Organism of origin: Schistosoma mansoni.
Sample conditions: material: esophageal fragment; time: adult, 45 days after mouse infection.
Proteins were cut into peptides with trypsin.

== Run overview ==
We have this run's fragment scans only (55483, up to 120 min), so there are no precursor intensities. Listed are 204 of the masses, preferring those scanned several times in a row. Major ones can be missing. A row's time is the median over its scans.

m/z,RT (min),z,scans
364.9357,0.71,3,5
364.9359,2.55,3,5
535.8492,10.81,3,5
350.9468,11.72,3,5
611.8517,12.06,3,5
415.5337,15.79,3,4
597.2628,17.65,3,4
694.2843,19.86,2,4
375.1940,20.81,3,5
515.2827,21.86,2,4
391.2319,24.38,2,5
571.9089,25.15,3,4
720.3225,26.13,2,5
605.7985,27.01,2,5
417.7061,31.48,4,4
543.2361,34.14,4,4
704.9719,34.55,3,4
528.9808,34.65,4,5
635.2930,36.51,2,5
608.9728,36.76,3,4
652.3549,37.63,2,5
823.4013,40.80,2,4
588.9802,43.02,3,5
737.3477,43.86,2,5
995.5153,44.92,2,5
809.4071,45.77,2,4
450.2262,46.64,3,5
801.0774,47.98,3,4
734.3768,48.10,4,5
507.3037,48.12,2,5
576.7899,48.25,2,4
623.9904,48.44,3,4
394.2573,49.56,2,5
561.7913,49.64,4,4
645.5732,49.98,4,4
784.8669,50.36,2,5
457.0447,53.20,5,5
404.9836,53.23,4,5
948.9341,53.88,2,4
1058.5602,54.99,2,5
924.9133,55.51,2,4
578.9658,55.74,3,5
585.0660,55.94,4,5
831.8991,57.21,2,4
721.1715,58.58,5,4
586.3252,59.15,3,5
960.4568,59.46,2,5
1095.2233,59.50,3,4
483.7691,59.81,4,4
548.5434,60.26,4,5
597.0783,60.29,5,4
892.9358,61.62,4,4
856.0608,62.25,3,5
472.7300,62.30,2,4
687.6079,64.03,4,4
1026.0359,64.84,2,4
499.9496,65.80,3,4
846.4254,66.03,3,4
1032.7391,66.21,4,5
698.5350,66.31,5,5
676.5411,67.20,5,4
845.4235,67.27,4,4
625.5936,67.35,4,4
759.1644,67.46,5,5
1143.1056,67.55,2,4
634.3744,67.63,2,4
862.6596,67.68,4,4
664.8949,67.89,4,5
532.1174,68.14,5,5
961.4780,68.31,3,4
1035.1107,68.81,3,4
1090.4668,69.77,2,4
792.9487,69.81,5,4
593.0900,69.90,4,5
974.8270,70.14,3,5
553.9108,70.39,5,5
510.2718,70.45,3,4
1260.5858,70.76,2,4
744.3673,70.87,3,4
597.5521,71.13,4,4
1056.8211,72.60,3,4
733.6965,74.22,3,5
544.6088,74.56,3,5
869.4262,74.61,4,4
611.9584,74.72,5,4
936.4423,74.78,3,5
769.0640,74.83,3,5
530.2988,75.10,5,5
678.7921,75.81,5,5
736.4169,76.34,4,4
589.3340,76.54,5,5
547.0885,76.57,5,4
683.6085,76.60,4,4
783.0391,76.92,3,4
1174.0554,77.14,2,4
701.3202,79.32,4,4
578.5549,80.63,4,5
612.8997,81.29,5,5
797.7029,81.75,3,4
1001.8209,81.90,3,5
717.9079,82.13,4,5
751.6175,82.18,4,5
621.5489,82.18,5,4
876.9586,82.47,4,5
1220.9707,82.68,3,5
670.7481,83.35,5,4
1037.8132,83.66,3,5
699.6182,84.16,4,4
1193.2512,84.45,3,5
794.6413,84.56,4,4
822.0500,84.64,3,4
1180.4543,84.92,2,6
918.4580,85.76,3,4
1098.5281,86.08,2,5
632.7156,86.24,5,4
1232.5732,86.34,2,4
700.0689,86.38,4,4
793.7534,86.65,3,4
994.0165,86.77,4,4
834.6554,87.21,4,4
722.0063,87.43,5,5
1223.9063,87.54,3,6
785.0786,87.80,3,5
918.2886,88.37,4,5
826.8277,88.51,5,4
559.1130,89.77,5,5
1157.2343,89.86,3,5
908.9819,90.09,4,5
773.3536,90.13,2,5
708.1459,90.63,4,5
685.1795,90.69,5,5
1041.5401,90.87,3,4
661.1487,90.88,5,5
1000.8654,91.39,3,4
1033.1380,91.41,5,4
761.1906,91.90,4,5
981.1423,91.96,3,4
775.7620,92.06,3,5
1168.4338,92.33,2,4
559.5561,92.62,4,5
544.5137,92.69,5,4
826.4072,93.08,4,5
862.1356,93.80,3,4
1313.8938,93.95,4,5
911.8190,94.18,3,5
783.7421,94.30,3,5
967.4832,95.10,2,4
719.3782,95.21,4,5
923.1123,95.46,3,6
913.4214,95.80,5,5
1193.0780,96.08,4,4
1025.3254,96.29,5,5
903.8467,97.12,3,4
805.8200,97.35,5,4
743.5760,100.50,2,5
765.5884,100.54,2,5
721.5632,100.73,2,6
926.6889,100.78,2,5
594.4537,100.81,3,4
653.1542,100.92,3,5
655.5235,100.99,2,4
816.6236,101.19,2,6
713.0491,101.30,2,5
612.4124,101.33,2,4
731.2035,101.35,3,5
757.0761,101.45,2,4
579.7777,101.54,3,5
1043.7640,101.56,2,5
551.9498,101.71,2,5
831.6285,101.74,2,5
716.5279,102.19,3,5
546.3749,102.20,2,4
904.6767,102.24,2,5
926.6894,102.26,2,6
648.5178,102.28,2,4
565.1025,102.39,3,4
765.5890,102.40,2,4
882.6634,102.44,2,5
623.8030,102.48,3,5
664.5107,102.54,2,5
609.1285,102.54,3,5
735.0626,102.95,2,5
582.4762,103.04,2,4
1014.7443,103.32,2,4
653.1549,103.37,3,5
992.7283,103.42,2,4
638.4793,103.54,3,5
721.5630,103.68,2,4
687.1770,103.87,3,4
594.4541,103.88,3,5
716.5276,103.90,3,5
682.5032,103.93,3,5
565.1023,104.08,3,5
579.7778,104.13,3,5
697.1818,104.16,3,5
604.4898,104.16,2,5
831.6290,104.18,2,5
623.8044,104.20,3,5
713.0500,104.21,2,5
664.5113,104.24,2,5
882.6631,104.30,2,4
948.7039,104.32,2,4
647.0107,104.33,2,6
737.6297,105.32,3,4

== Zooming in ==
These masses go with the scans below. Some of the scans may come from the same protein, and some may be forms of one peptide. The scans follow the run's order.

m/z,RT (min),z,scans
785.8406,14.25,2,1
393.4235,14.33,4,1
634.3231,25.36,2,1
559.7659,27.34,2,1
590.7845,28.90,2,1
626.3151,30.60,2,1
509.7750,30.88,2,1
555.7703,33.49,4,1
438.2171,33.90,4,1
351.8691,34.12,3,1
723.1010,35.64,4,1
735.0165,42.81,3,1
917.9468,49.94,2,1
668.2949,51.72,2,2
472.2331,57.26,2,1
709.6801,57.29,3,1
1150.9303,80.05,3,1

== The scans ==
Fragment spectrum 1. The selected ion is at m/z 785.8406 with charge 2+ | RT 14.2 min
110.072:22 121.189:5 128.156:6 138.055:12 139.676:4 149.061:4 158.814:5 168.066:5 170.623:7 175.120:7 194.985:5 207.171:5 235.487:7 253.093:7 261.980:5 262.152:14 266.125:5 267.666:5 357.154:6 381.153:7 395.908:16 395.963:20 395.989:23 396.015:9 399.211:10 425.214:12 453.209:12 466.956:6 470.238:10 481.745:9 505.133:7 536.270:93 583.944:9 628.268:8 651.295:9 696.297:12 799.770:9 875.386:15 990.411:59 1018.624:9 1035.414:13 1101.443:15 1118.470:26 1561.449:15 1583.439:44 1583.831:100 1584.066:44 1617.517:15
Putative peptide: LSDHQDSHDHHSR
Chance of being right: 0.99
From: Tropomyosin, putative (G4LV43)
Annotation: y1 (175.120), y2 (262.152), y3 (399.211), y4 (536.270), y5 (651.295), y7 (875.386), y8 (990.411), y9 (1118.470), y10++ (628.268), b4 (453.209), b6 (696.297), b9 (1035.414), y9-NH3 (1101.443), a4 (425.214), int DH (253.093), int HQ (266.125), int DHQ (381.153), Imm-H (110.072)

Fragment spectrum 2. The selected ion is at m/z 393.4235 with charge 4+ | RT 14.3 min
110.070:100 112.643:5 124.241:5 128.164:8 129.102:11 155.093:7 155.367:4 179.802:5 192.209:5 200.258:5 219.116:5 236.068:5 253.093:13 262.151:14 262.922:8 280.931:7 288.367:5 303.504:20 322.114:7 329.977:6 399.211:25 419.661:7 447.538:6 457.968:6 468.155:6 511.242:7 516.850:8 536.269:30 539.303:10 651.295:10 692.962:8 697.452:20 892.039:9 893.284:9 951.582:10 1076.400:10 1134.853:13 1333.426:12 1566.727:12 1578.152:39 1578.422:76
Same neutral mass as scan 1, in a different charge state and at about the same time. The peaks in common include that scan's y2, y3, y4 and y5.
Putative peptide: LSDHQDSHDHHSR
Chance of being right: 0.90
From: Tropomyosin, putative (G4LV43)
Annotation: y2 (262.151), y3 (399.211), y4 (536.269), y5 (651.295), Imm-H (110.070)

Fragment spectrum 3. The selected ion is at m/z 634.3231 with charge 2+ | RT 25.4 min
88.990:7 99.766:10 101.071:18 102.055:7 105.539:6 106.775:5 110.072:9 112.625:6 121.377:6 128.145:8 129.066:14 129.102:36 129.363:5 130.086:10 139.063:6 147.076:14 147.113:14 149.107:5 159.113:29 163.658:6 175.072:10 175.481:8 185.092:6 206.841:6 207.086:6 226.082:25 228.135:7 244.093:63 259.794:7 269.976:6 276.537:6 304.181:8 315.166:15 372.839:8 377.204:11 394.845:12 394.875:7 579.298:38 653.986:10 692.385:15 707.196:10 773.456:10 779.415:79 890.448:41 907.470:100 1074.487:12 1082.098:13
Putative peptide: SSSVQSITTTEK
Chance of being right: 0.99
From: SWI/SNF complex-related (A0A3Q0KQ42)
Annotation: y1 (147.113), y3 (377.204), y5 (579.298), y6 (692.385), y7 (779.415), y8 (907.470), b2 (175.072), y1-H2O (129.102), y1-NH3 (130.086), y8-NH3 (890.448), b3-H2O (244.093), a2 (147.076), int VQ (228.135), int SVQ (315.166), Imm-Q (101.071), Imm-E (102.055)

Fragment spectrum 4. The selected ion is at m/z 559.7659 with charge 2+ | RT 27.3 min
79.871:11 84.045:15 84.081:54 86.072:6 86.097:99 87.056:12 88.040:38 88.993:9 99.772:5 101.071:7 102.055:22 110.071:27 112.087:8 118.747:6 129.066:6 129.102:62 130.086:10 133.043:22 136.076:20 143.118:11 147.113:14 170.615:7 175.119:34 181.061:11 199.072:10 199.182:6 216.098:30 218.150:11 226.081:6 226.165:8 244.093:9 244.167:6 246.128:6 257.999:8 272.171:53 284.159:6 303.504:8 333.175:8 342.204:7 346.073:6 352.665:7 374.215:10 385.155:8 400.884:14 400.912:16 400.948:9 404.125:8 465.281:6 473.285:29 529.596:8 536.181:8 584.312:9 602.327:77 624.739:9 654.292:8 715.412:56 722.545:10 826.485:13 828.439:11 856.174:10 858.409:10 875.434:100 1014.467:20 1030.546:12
Putative peptide: NEC(+57.02)LEVQAR
Chance of being right: 0.99
From: Tropomyosin, putative (G4LV43)
Annotation: y1 (175.119), y3 (374.215), y4 (473.285), y5 (602.327), y6 (715.412), y7 (875.434), b2 (244.093), b3 (404.125), y5-H2O (584.312), y7-NH3 (858.409), b2-H2O (226.081), a1 (87.056), a2 (216.098), int LEV (342.204), Imm-E-H2O (84.045), Imm-L/I (86.097), Imm-Q (101.071), Imm-E (102.055), Imm-R-NH3 (112.087), Imm-C(cam) (133.043)

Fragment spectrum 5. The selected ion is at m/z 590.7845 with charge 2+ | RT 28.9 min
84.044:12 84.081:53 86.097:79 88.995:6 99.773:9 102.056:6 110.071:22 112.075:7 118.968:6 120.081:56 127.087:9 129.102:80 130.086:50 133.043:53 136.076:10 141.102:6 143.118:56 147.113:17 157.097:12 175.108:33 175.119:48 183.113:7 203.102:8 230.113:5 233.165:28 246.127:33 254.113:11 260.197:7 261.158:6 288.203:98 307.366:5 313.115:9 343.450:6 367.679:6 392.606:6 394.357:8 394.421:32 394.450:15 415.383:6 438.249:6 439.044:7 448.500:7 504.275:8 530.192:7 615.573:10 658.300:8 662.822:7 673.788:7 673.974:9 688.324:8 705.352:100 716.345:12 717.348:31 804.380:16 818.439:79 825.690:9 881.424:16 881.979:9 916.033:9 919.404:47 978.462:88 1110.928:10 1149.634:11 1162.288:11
Putative peptide: TTC(+57.02)LNSTDIR
Chance of being right: 0.99
From: SWI/SNF complex-related (A0A3Q0KQ42)
Annotation: y1 (175.119), y2 (288.203), y4 (504.275), y6 (705.352), y7 (818.439), y8 (978.462), b2 (203.102), y6-NH3 (688.324), a2 (175.108), Imm-L/I (86.097), Imm-C(cam) (133.043)

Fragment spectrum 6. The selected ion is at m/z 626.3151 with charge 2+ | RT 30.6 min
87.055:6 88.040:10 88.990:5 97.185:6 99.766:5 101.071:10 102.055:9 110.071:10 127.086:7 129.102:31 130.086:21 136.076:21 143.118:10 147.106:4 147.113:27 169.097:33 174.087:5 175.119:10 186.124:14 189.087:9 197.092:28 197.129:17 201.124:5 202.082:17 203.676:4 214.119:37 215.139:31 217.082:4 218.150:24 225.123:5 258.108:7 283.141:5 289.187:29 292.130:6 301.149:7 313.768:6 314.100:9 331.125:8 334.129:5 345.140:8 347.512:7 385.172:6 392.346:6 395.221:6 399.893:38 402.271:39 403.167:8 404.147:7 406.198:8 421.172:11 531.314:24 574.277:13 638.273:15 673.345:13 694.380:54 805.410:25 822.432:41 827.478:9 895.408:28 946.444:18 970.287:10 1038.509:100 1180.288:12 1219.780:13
Putative peptide: VNSEQYELAAK
Chance of being right: 0.99
From: Tropomyosin, putative (G4LV43)
Annotation: y1 (147.113), y2 (218.150), y3 (289.187), y4 (402.271), y5 (531.314), y6 (694.380), y7 (822.432), y9 (1038.509), b2 (214.119), b3 (301.149), y1-H2O (129.102), y1-NH3 (130.086), y2-NH3 (201.124), y7-NH3 (805.410), b2-NH3 (197.092), b3-H2O (283.141), a2 (186.124), int NS-CO (174.087), int SE-CO (189.087), int NS (202.082), int SE (217.082), int EQ (258.108), int QY (292.130), int NSE (331.125), int SEQ (345.140), int YEL (406.198), int EQY (421.172), Imm-N (87.055), Imm-Q (101.071), Imm-E (102.055), Imm-Y (136.076)

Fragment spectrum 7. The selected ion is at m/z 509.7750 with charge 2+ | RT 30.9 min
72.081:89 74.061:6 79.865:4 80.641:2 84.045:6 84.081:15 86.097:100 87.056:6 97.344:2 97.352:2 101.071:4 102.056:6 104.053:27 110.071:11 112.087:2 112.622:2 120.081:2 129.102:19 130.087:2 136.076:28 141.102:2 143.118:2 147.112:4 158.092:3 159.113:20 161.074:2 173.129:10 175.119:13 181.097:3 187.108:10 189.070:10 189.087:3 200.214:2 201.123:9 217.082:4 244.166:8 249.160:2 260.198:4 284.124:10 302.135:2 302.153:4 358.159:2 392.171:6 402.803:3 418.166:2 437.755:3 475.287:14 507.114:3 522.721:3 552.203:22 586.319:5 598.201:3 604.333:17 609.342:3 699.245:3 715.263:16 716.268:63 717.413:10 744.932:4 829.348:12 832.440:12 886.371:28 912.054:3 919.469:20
Putative peptide: VSDIESQIK
Chance of being right: 0.99
From: Tropomyosin, putative (G4LV43)
Annotation: y1 (147.112), y2 (260.198), y4 (475.287), y5 (604.333), y6 (717.413), y7 (832.440), y8 (919.469), b2 (187.108), b3 (302.135), y1-H2O (129.102), y1-NH3 (130.087), y5-H2O (586.319), b3-H2O (284.124), a2 (159.113), int ES-CO (189.087), int ES (217.082), int DIE (358.159), Imm-V (72.081), Imm-E-H2O (84.045), Imm-K-NH3 (84.081), Imm-L/I (86.097), Imm-Q (101.071), Imm-E (102.056)
Probable second peptide in the scan: MGIYC(+57.02)GC(+57.02)R, 2+, precursor 508.71. Ions: y1 (175.119), b2 (189.070), b3 (302.153), y3 (392.171), y4 (552.203), y5 (715.263)

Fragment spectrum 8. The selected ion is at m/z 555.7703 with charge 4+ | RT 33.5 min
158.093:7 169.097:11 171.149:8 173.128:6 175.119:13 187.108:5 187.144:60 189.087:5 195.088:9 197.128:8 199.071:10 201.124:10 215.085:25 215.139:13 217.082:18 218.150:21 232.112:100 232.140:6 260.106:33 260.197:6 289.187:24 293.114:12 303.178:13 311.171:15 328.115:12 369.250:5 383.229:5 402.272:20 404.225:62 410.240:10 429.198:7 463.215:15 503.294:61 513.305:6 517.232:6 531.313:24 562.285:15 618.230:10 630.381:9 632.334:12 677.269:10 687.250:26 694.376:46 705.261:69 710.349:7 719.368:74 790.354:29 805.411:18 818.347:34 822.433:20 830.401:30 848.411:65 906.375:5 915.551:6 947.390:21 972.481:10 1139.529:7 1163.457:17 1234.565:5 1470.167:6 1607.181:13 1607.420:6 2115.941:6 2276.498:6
Against scan 6, this peptide measures about 968.44 Da heavier. Shared peaks include scan 6's y2, y3, y4, y5, y6 and y7.
Putative peptide: C(+57.02)VVDETHKVNSEQYELAAK
Chance of being right: 0.90
From: Tropomyosin, putative (G4LV43)
Annotation: y2 (218.150), y3 (289.187), y4 (402.272), y5 (531.313), y6 (694.376), y7 (822.433), b2 (260.106), y2-NH3 (201.124), y5-H2O (513.305), y7-NH3 (805.411), a2 (232.112)
Probable second peptide in the scan: GRDEC(+57.02)SIESEVTAGR, 3+, precursor 555.92. Ions: y1 (175.119), y2 (232.140), y3 (303.178), y4 (404.225), y5 (503.294), b5 (618.230), y6 (632.334), b6 (705.261), y7 (719.368), b7 (818.347), y8 (848.411), b8 (947.390), b10 (1163.457)

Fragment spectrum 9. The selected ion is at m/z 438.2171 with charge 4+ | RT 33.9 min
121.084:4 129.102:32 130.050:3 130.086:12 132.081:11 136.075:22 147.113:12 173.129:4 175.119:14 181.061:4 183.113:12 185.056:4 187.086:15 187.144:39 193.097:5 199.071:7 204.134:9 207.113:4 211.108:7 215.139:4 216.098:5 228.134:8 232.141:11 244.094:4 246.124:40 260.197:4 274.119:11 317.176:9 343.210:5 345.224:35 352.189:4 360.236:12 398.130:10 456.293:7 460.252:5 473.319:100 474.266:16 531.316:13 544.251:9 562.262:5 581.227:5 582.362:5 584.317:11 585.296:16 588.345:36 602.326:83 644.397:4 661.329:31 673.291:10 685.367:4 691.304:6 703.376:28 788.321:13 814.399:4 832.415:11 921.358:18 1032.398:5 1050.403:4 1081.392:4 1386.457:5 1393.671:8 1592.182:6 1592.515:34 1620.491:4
Putative peptide: LNEFREEEDDLRGK
Chance of being right: 0.99
From: Tropomyosin, putative (G4LV43)
Annotation: y1 (147.113), y2 (204.134), y3 (360.236), y4 (473.319), y5 (588.345), y6 (703.376), y6++ (352.189), y7 (832.415), y11 (1393.671), b2 (228.134), y1-H2O (129.102), y1-NH3 (130.086), y3-NH3 (343.210), y4-NH3 (456.293), y6-H2O (685.367), y7-H2O (814.399), b2-NH3 (211.108), int EFRE (562.262)

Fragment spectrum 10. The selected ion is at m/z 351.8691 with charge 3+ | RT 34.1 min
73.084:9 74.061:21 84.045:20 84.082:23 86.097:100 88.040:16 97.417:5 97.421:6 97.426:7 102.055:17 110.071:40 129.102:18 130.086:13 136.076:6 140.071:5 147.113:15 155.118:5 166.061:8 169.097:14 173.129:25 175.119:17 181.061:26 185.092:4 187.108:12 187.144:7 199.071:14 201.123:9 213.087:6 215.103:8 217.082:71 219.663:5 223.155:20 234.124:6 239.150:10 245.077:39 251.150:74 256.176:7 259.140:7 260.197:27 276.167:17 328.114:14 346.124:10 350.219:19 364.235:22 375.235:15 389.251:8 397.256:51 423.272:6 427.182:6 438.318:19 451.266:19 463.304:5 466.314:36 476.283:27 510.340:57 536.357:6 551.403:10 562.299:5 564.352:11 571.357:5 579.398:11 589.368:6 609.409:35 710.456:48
Putative peptide: VDETVIHLK
Chance of being right: 0.99
From: Tropomyosin, putative (G4LV43)
Annotation: y1 (147.113), y1++ (74.061), y2 (260.197), y3 (397.256), y4 (510.340), y5 (609.409), y6 (710.456), b2 (215.103), y1-H2O (129.102), y1-NH3 (130.086), b4-H2O (427.182), a2 (187.108), int DET-H2O (328.114), int DET (346.124), int VIH (350.219), int IHL (364.235), int TVIH (451.266), int VIHL (463.304), Imm-E-H2O (84.045), Imm-K-NH3 (84.082), Imm-L/I (86.097), Imm-D (88.040), Imm-E (102.055), Imm-H (110.071)
Probable second peptide in the scan: VRPLLTVTR, 3+, precursor 352.23. Ions: y1 (175.119), b2 (256.176), y2 (276.167), y3 (375.235), b4 (466.314), y4 (476.283), b5 (579.398), y5 (589.368)

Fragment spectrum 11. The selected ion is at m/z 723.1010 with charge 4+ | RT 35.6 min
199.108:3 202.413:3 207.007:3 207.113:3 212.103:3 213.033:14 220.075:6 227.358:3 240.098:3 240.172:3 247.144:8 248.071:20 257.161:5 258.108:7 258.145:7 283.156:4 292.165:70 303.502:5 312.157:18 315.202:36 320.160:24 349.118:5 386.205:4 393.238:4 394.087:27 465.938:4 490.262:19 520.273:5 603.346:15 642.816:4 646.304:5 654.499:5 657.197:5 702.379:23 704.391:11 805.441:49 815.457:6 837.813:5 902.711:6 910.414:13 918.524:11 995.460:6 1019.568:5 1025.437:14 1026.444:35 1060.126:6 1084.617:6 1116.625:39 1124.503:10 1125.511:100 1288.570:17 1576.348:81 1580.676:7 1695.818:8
Putative peptide: SC(+57.02)TSFGNNHQNSKPVDPTITTLSQQK
Chance of being right: 0.90
From: Vesicle docking protein P115, putative (A0A3Q0KST3)
Annotation: y4 (490.262), y5 (603.346), y6 (704.391), y7 (805.441), y8 (918.524), y9 (1019.568), y10 (1116.625), b2 (248.071), b3 (349.118), y2-H2O (257.161), y2-NH3 (258.145), y3-NH3 (386.205), a2 (220.075), int PVD (312.157)

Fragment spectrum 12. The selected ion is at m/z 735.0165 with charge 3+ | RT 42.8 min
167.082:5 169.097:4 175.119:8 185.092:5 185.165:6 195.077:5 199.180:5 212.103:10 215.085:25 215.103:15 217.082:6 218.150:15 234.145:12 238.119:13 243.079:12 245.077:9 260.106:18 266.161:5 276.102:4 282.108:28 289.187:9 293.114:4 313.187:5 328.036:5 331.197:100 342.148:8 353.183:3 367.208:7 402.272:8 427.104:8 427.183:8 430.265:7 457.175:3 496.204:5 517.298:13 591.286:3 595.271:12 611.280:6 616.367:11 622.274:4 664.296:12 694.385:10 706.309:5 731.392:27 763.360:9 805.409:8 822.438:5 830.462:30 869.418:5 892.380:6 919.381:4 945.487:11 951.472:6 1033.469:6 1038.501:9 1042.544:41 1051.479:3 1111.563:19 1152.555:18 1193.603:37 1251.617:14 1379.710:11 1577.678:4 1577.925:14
Against scan 8, this peptide measures about 17.02 Da lighter. Shared peaks include that scan's y2, y3, y4, y6 and y7. Shifted by that mass: that scan's b2 to 243.079.
Putative peptide: C(+39.99)VVDETHKVNSEQYELAAK
Chance of being right: 0.75
From: Tropomyosin, putative (G4LV43), if the peptide is right
Annotation: y2 (218.150), y3 (289.187), y4 (402.272), y5++ (266.161), y6 (694.385), y7 (822.438), y8 (951.472), y9 (1038.501), y10 (1152.555), y11 (1251.617), y12 (1379.710), b2 (243.079), b3 (342.148), b4 (457.175), b9 (1051.479), y7-NH3 (805.409), b9-H2O (1033.469), b15-H2O++ (892.380), a2 (215.085), int THK (367.208)

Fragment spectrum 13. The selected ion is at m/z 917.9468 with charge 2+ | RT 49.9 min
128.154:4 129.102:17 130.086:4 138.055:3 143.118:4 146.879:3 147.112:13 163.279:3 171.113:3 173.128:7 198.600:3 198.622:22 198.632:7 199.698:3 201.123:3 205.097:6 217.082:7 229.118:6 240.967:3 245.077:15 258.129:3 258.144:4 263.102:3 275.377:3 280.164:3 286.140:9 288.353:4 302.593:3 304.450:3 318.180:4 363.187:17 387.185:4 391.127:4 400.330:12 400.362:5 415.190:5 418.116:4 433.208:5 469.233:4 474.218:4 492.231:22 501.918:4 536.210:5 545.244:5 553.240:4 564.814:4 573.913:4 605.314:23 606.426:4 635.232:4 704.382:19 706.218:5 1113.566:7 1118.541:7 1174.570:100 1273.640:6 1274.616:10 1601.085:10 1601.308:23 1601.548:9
Putative peptide: FGLDEVGGNNQVIESEK
Chance of being right: 0.99
From: SWI/SNF complex-related (A0A3Q0KQ42)
Annotation: y1 (147.112), y3 (363.187), y4 (492.231), y5 (605.314), y6 (704.382), y11 (1174.570), y12 (1273.640), b2 (205.097), b3 (318.180), b4 (433.208), y1-H2O (129.102), y1-NH3 (130.086), y2-H2O (258.144), y4-H2O (474.218), int GL-CO (143.118), int GL (171.113), int LD-CO (201.123), int ES (217.082), int LD (229.118), int DE (245.077), int GLD (286.140)

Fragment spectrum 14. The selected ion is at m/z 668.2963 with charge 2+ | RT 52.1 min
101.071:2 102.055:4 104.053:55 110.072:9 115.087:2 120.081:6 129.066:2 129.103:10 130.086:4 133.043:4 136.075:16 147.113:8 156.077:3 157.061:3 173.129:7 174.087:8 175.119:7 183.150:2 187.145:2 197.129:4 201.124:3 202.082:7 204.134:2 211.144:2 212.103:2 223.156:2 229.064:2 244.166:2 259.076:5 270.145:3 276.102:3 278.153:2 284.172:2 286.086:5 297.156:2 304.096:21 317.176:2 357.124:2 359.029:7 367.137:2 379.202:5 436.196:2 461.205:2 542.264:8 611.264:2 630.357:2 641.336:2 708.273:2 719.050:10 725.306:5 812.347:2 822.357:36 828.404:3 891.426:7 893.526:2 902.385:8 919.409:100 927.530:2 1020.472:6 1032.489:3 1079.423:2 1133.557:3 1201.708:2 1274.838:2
Putative peptide: DGMLPPNFC(+57.02)ER
Chance of being right: 0.99
From: 40S ribosomal protein S21 (G4VQS2)
Annotation: y1 (175.119), y4 (611.264), y5 (725.306), y6 (822.357), y7 (919.409), y8 (1032.489), b3 (304.096), y5-NH3 (708.273), y7-NH3 (902.385), b3-H2O (286.086), a3 (276.102), int LP-CO (183.150), int LP (211.144), int PN (212.103), Imm-E (102.055), Imm-M (104.053), Imm-F (120.081), Imm-C(cam) (133.043)
Probable second peptide in the scan: NSLESYVYTMK, 2+, precursor 667.82. Ions: y1 (147.113), b2 (202.082), y2 (278.153), y3 (379.202), y4 (542.264), y5 (641.336), y7 (891.426), y8 (1020.472), y9 (1133.557)

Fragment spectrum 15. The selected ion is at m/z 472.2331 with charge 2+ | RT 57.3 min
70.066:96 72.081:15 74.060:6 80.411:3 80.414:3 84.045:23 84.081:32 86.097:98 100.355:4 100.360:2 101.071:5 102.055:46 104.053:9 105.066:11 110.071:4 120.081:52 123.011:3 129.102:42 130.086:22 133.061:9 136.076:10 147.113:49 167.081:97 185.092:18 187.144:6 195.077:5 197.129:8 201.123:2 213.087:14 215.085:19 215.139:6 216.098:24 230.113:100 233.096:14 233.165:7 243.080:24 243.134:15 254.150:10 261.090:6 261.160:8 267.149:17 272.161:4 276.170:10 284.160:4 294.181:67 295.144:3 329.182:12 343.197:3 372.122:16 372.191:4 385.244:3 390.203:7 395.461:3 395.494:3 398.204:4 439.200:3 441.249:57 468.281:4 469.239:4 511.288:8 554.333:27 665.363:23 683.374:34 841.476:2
Putative peptide: EMELFFK
Chance of being right: 0.99
From: Tropomyosin, putative (G4LV43)
Annotation: y1 (147.113), y2 (294.181), y3 (441.249), y4 (554.333), y5 (683.374), b2 (261.090), y1-H2O (129.102), y1-NH3 (130.086), y2-H2O (276.170), y5-H2O (665.363), b2-H2O (243.080), b3-H2O (372.122), a1 (102.055), a2 (233.096), int EL-CO (215.139), int LF-CO (233.165), int EL (243.134), int LF (261.160), int FF-CO (267.149), int FF (295.144), int ELF-H2O (372.191), int ELF (390.203), Imm-E-H2O (84.045), Imm-K-NH3 (84.081), Imm-L/I (86.097), Imm-M (104.053), Imm-F (120.081)

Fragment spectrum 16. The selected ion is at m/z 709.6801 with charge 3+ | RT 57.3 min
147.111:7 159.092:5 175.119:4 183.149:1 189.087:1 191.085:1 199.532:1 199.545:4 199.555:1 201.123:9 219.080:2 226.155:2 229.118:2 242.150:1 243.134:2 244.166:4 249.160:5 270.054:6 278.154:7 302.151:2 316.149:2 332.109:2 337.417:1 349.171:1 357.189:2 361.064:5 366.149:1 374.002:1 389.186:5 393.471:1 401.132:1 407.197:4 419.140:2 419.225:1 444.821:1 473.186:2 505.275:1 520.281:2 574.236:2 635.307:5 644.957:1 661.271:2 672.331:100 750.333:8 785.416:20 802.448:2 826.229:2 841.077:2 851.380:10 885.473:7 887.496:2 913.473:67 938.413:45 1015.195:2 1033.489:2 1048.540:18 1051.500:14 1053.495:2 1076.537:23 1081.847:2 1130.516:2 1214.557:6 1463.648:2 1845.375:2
Putative peptide: RAELSDIQYLSTDDLEMK
Chance of being right: 0.99
From: Tropomyosin, putative (G4LV43)
Annotation: y1 (147.111), y2 (278.154), y3 (407.197), y4 (520.281), y5 (635.307), y6 (750.333), y7 (851.380), y8 (938.413), y9 (1051.500), y10 (1214.557), b3 (357.189), b6 (672.331), b7 (785.416), b8 (913.473), b9 (1076.537), y3-H2O (389.186), y9-H2O (1033.489), a8 (885.473), a9 (1048.540), int ST (189.087), int LS (201.123), int DI (229.118), int IQ (242.150), int EL (243.134), int LSD (316.149), int TDD (332.109), int STDD (419.140), int DDLE (473.186)

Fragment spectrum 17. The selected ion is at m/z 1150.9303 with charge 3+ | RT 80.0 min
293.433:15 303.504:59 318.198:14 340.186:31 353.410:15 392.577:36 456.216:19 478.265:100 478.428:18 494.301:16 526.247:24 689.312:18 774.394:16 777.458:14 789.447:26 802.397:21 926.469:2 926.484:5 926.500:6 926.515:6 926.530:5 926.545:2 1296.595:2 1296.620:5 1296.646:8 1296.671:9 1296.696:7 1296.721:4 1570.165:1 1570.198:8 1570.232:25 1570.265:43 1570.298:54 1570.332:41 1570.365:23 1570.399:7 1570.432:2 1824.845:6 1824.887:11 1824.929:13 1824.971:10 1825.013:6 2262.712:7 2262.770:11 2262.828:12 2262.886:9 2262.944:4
Putative peptide: LPIEDAYLEGSDPILNLTSLANANHPTLPFSK
Chance of being right: 0.60
From: SWI/SNF complex-related (A0A3Q0KQ42), if the peptide is right
Annotation: y4 (478.265), y7 (789.447), y8 (926.515), y12 (1296.671), y17 (1824.971), b7 (802.397), int PIE (340.186), int PIEDA (526.247), int PIEDAY (689.312)

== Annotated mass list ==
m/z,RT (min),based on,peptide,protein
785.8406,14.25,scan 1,LSDHQDSHDHHSR,"Tropomyosin, putative (G4LV43)"
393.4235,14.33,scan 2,LSDHQDSHDHHSR,"Tropomyosin, putative (G4LV43)"
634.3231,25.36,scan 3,SSSVQSITTTEK,SWI/SNF complex-related (A0A3Q0KQ42)
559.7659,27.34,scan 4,NEC(+57.02)LEVQAR,"Tropomyosin, putative (G4LV43)"
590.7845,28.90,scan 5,TTC(+57.02)LNSTDIR,SWI/SNF complex-related (A0A3Q0KQ42)
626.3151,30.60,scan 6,VNSEQYELAAK,"Tropomyosin, putative (G4LV43)"
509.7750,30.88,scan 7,VSDIESQIK,"Tropomyosin, putative (G4LV43)"
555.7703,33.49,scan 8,C(+57.02)VVDETHKVNSEQYELAAK,"Tropomyosin, putative (G4LV43)"
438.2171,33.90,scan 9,LNEFREEEDDLRGK,"Tropomyosin, putative (G4LV43)"
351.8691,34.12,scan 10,VDETVIHLK,"Tropomyosin, putative (G4LV43)"
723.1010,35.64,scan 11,SC(+57.02)TSFGNNHQNSKPVDPTITTLSQQK,"Vesicle docking protein P115, putative (A0A3Q0KST3)"
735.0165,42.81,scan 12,C(+39.99)VVDETHKVNSEQYELAAK (uncertain),"Tropomyosin, putative (G4LV43), if the peptide is right"
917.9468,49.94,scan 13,FGLDEVGGNNQVIESEK,SWI/SNF complex-related (A0A3Q0KQ42)
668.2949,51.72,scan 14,DGMLPPNFC(+57.02)ER,40S ribosomal protein S21 (G4VQS2)
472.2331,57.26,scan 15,EMELFFK,"Tropomyosin, putative (G4LV43)"
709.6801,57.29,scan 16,RAELSDIQYLSTDDLEMK,"Tropomyosin, putative (G4LV43)"
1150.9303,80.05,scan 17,LPIEDAYLEGSDPILNLTSLANANHPTLPFSK (uncertain),"SWI/SNF complex-related (A0A3Q0KQ42), if the peptide is right"

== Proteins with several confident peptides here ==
- Scans 1, 2, 4, 6, 7, 8, 9, 10, 15 and 16: 9 peptides of Tropomyosin, putative (G4LV43). These scans cover residues 8-49, 71-83, 111-128, 164-181 and 230-236 of its 241 residues. Scan 12 may belong here too.
- Scans 3, 5 and 13: 3 peptides of SWI/SNF complex-related (A0A3Q0KQ42). These scans cover residues 742-751, 919-935 and 939-950 of its 1512 residues. Scan 17 may belong here too.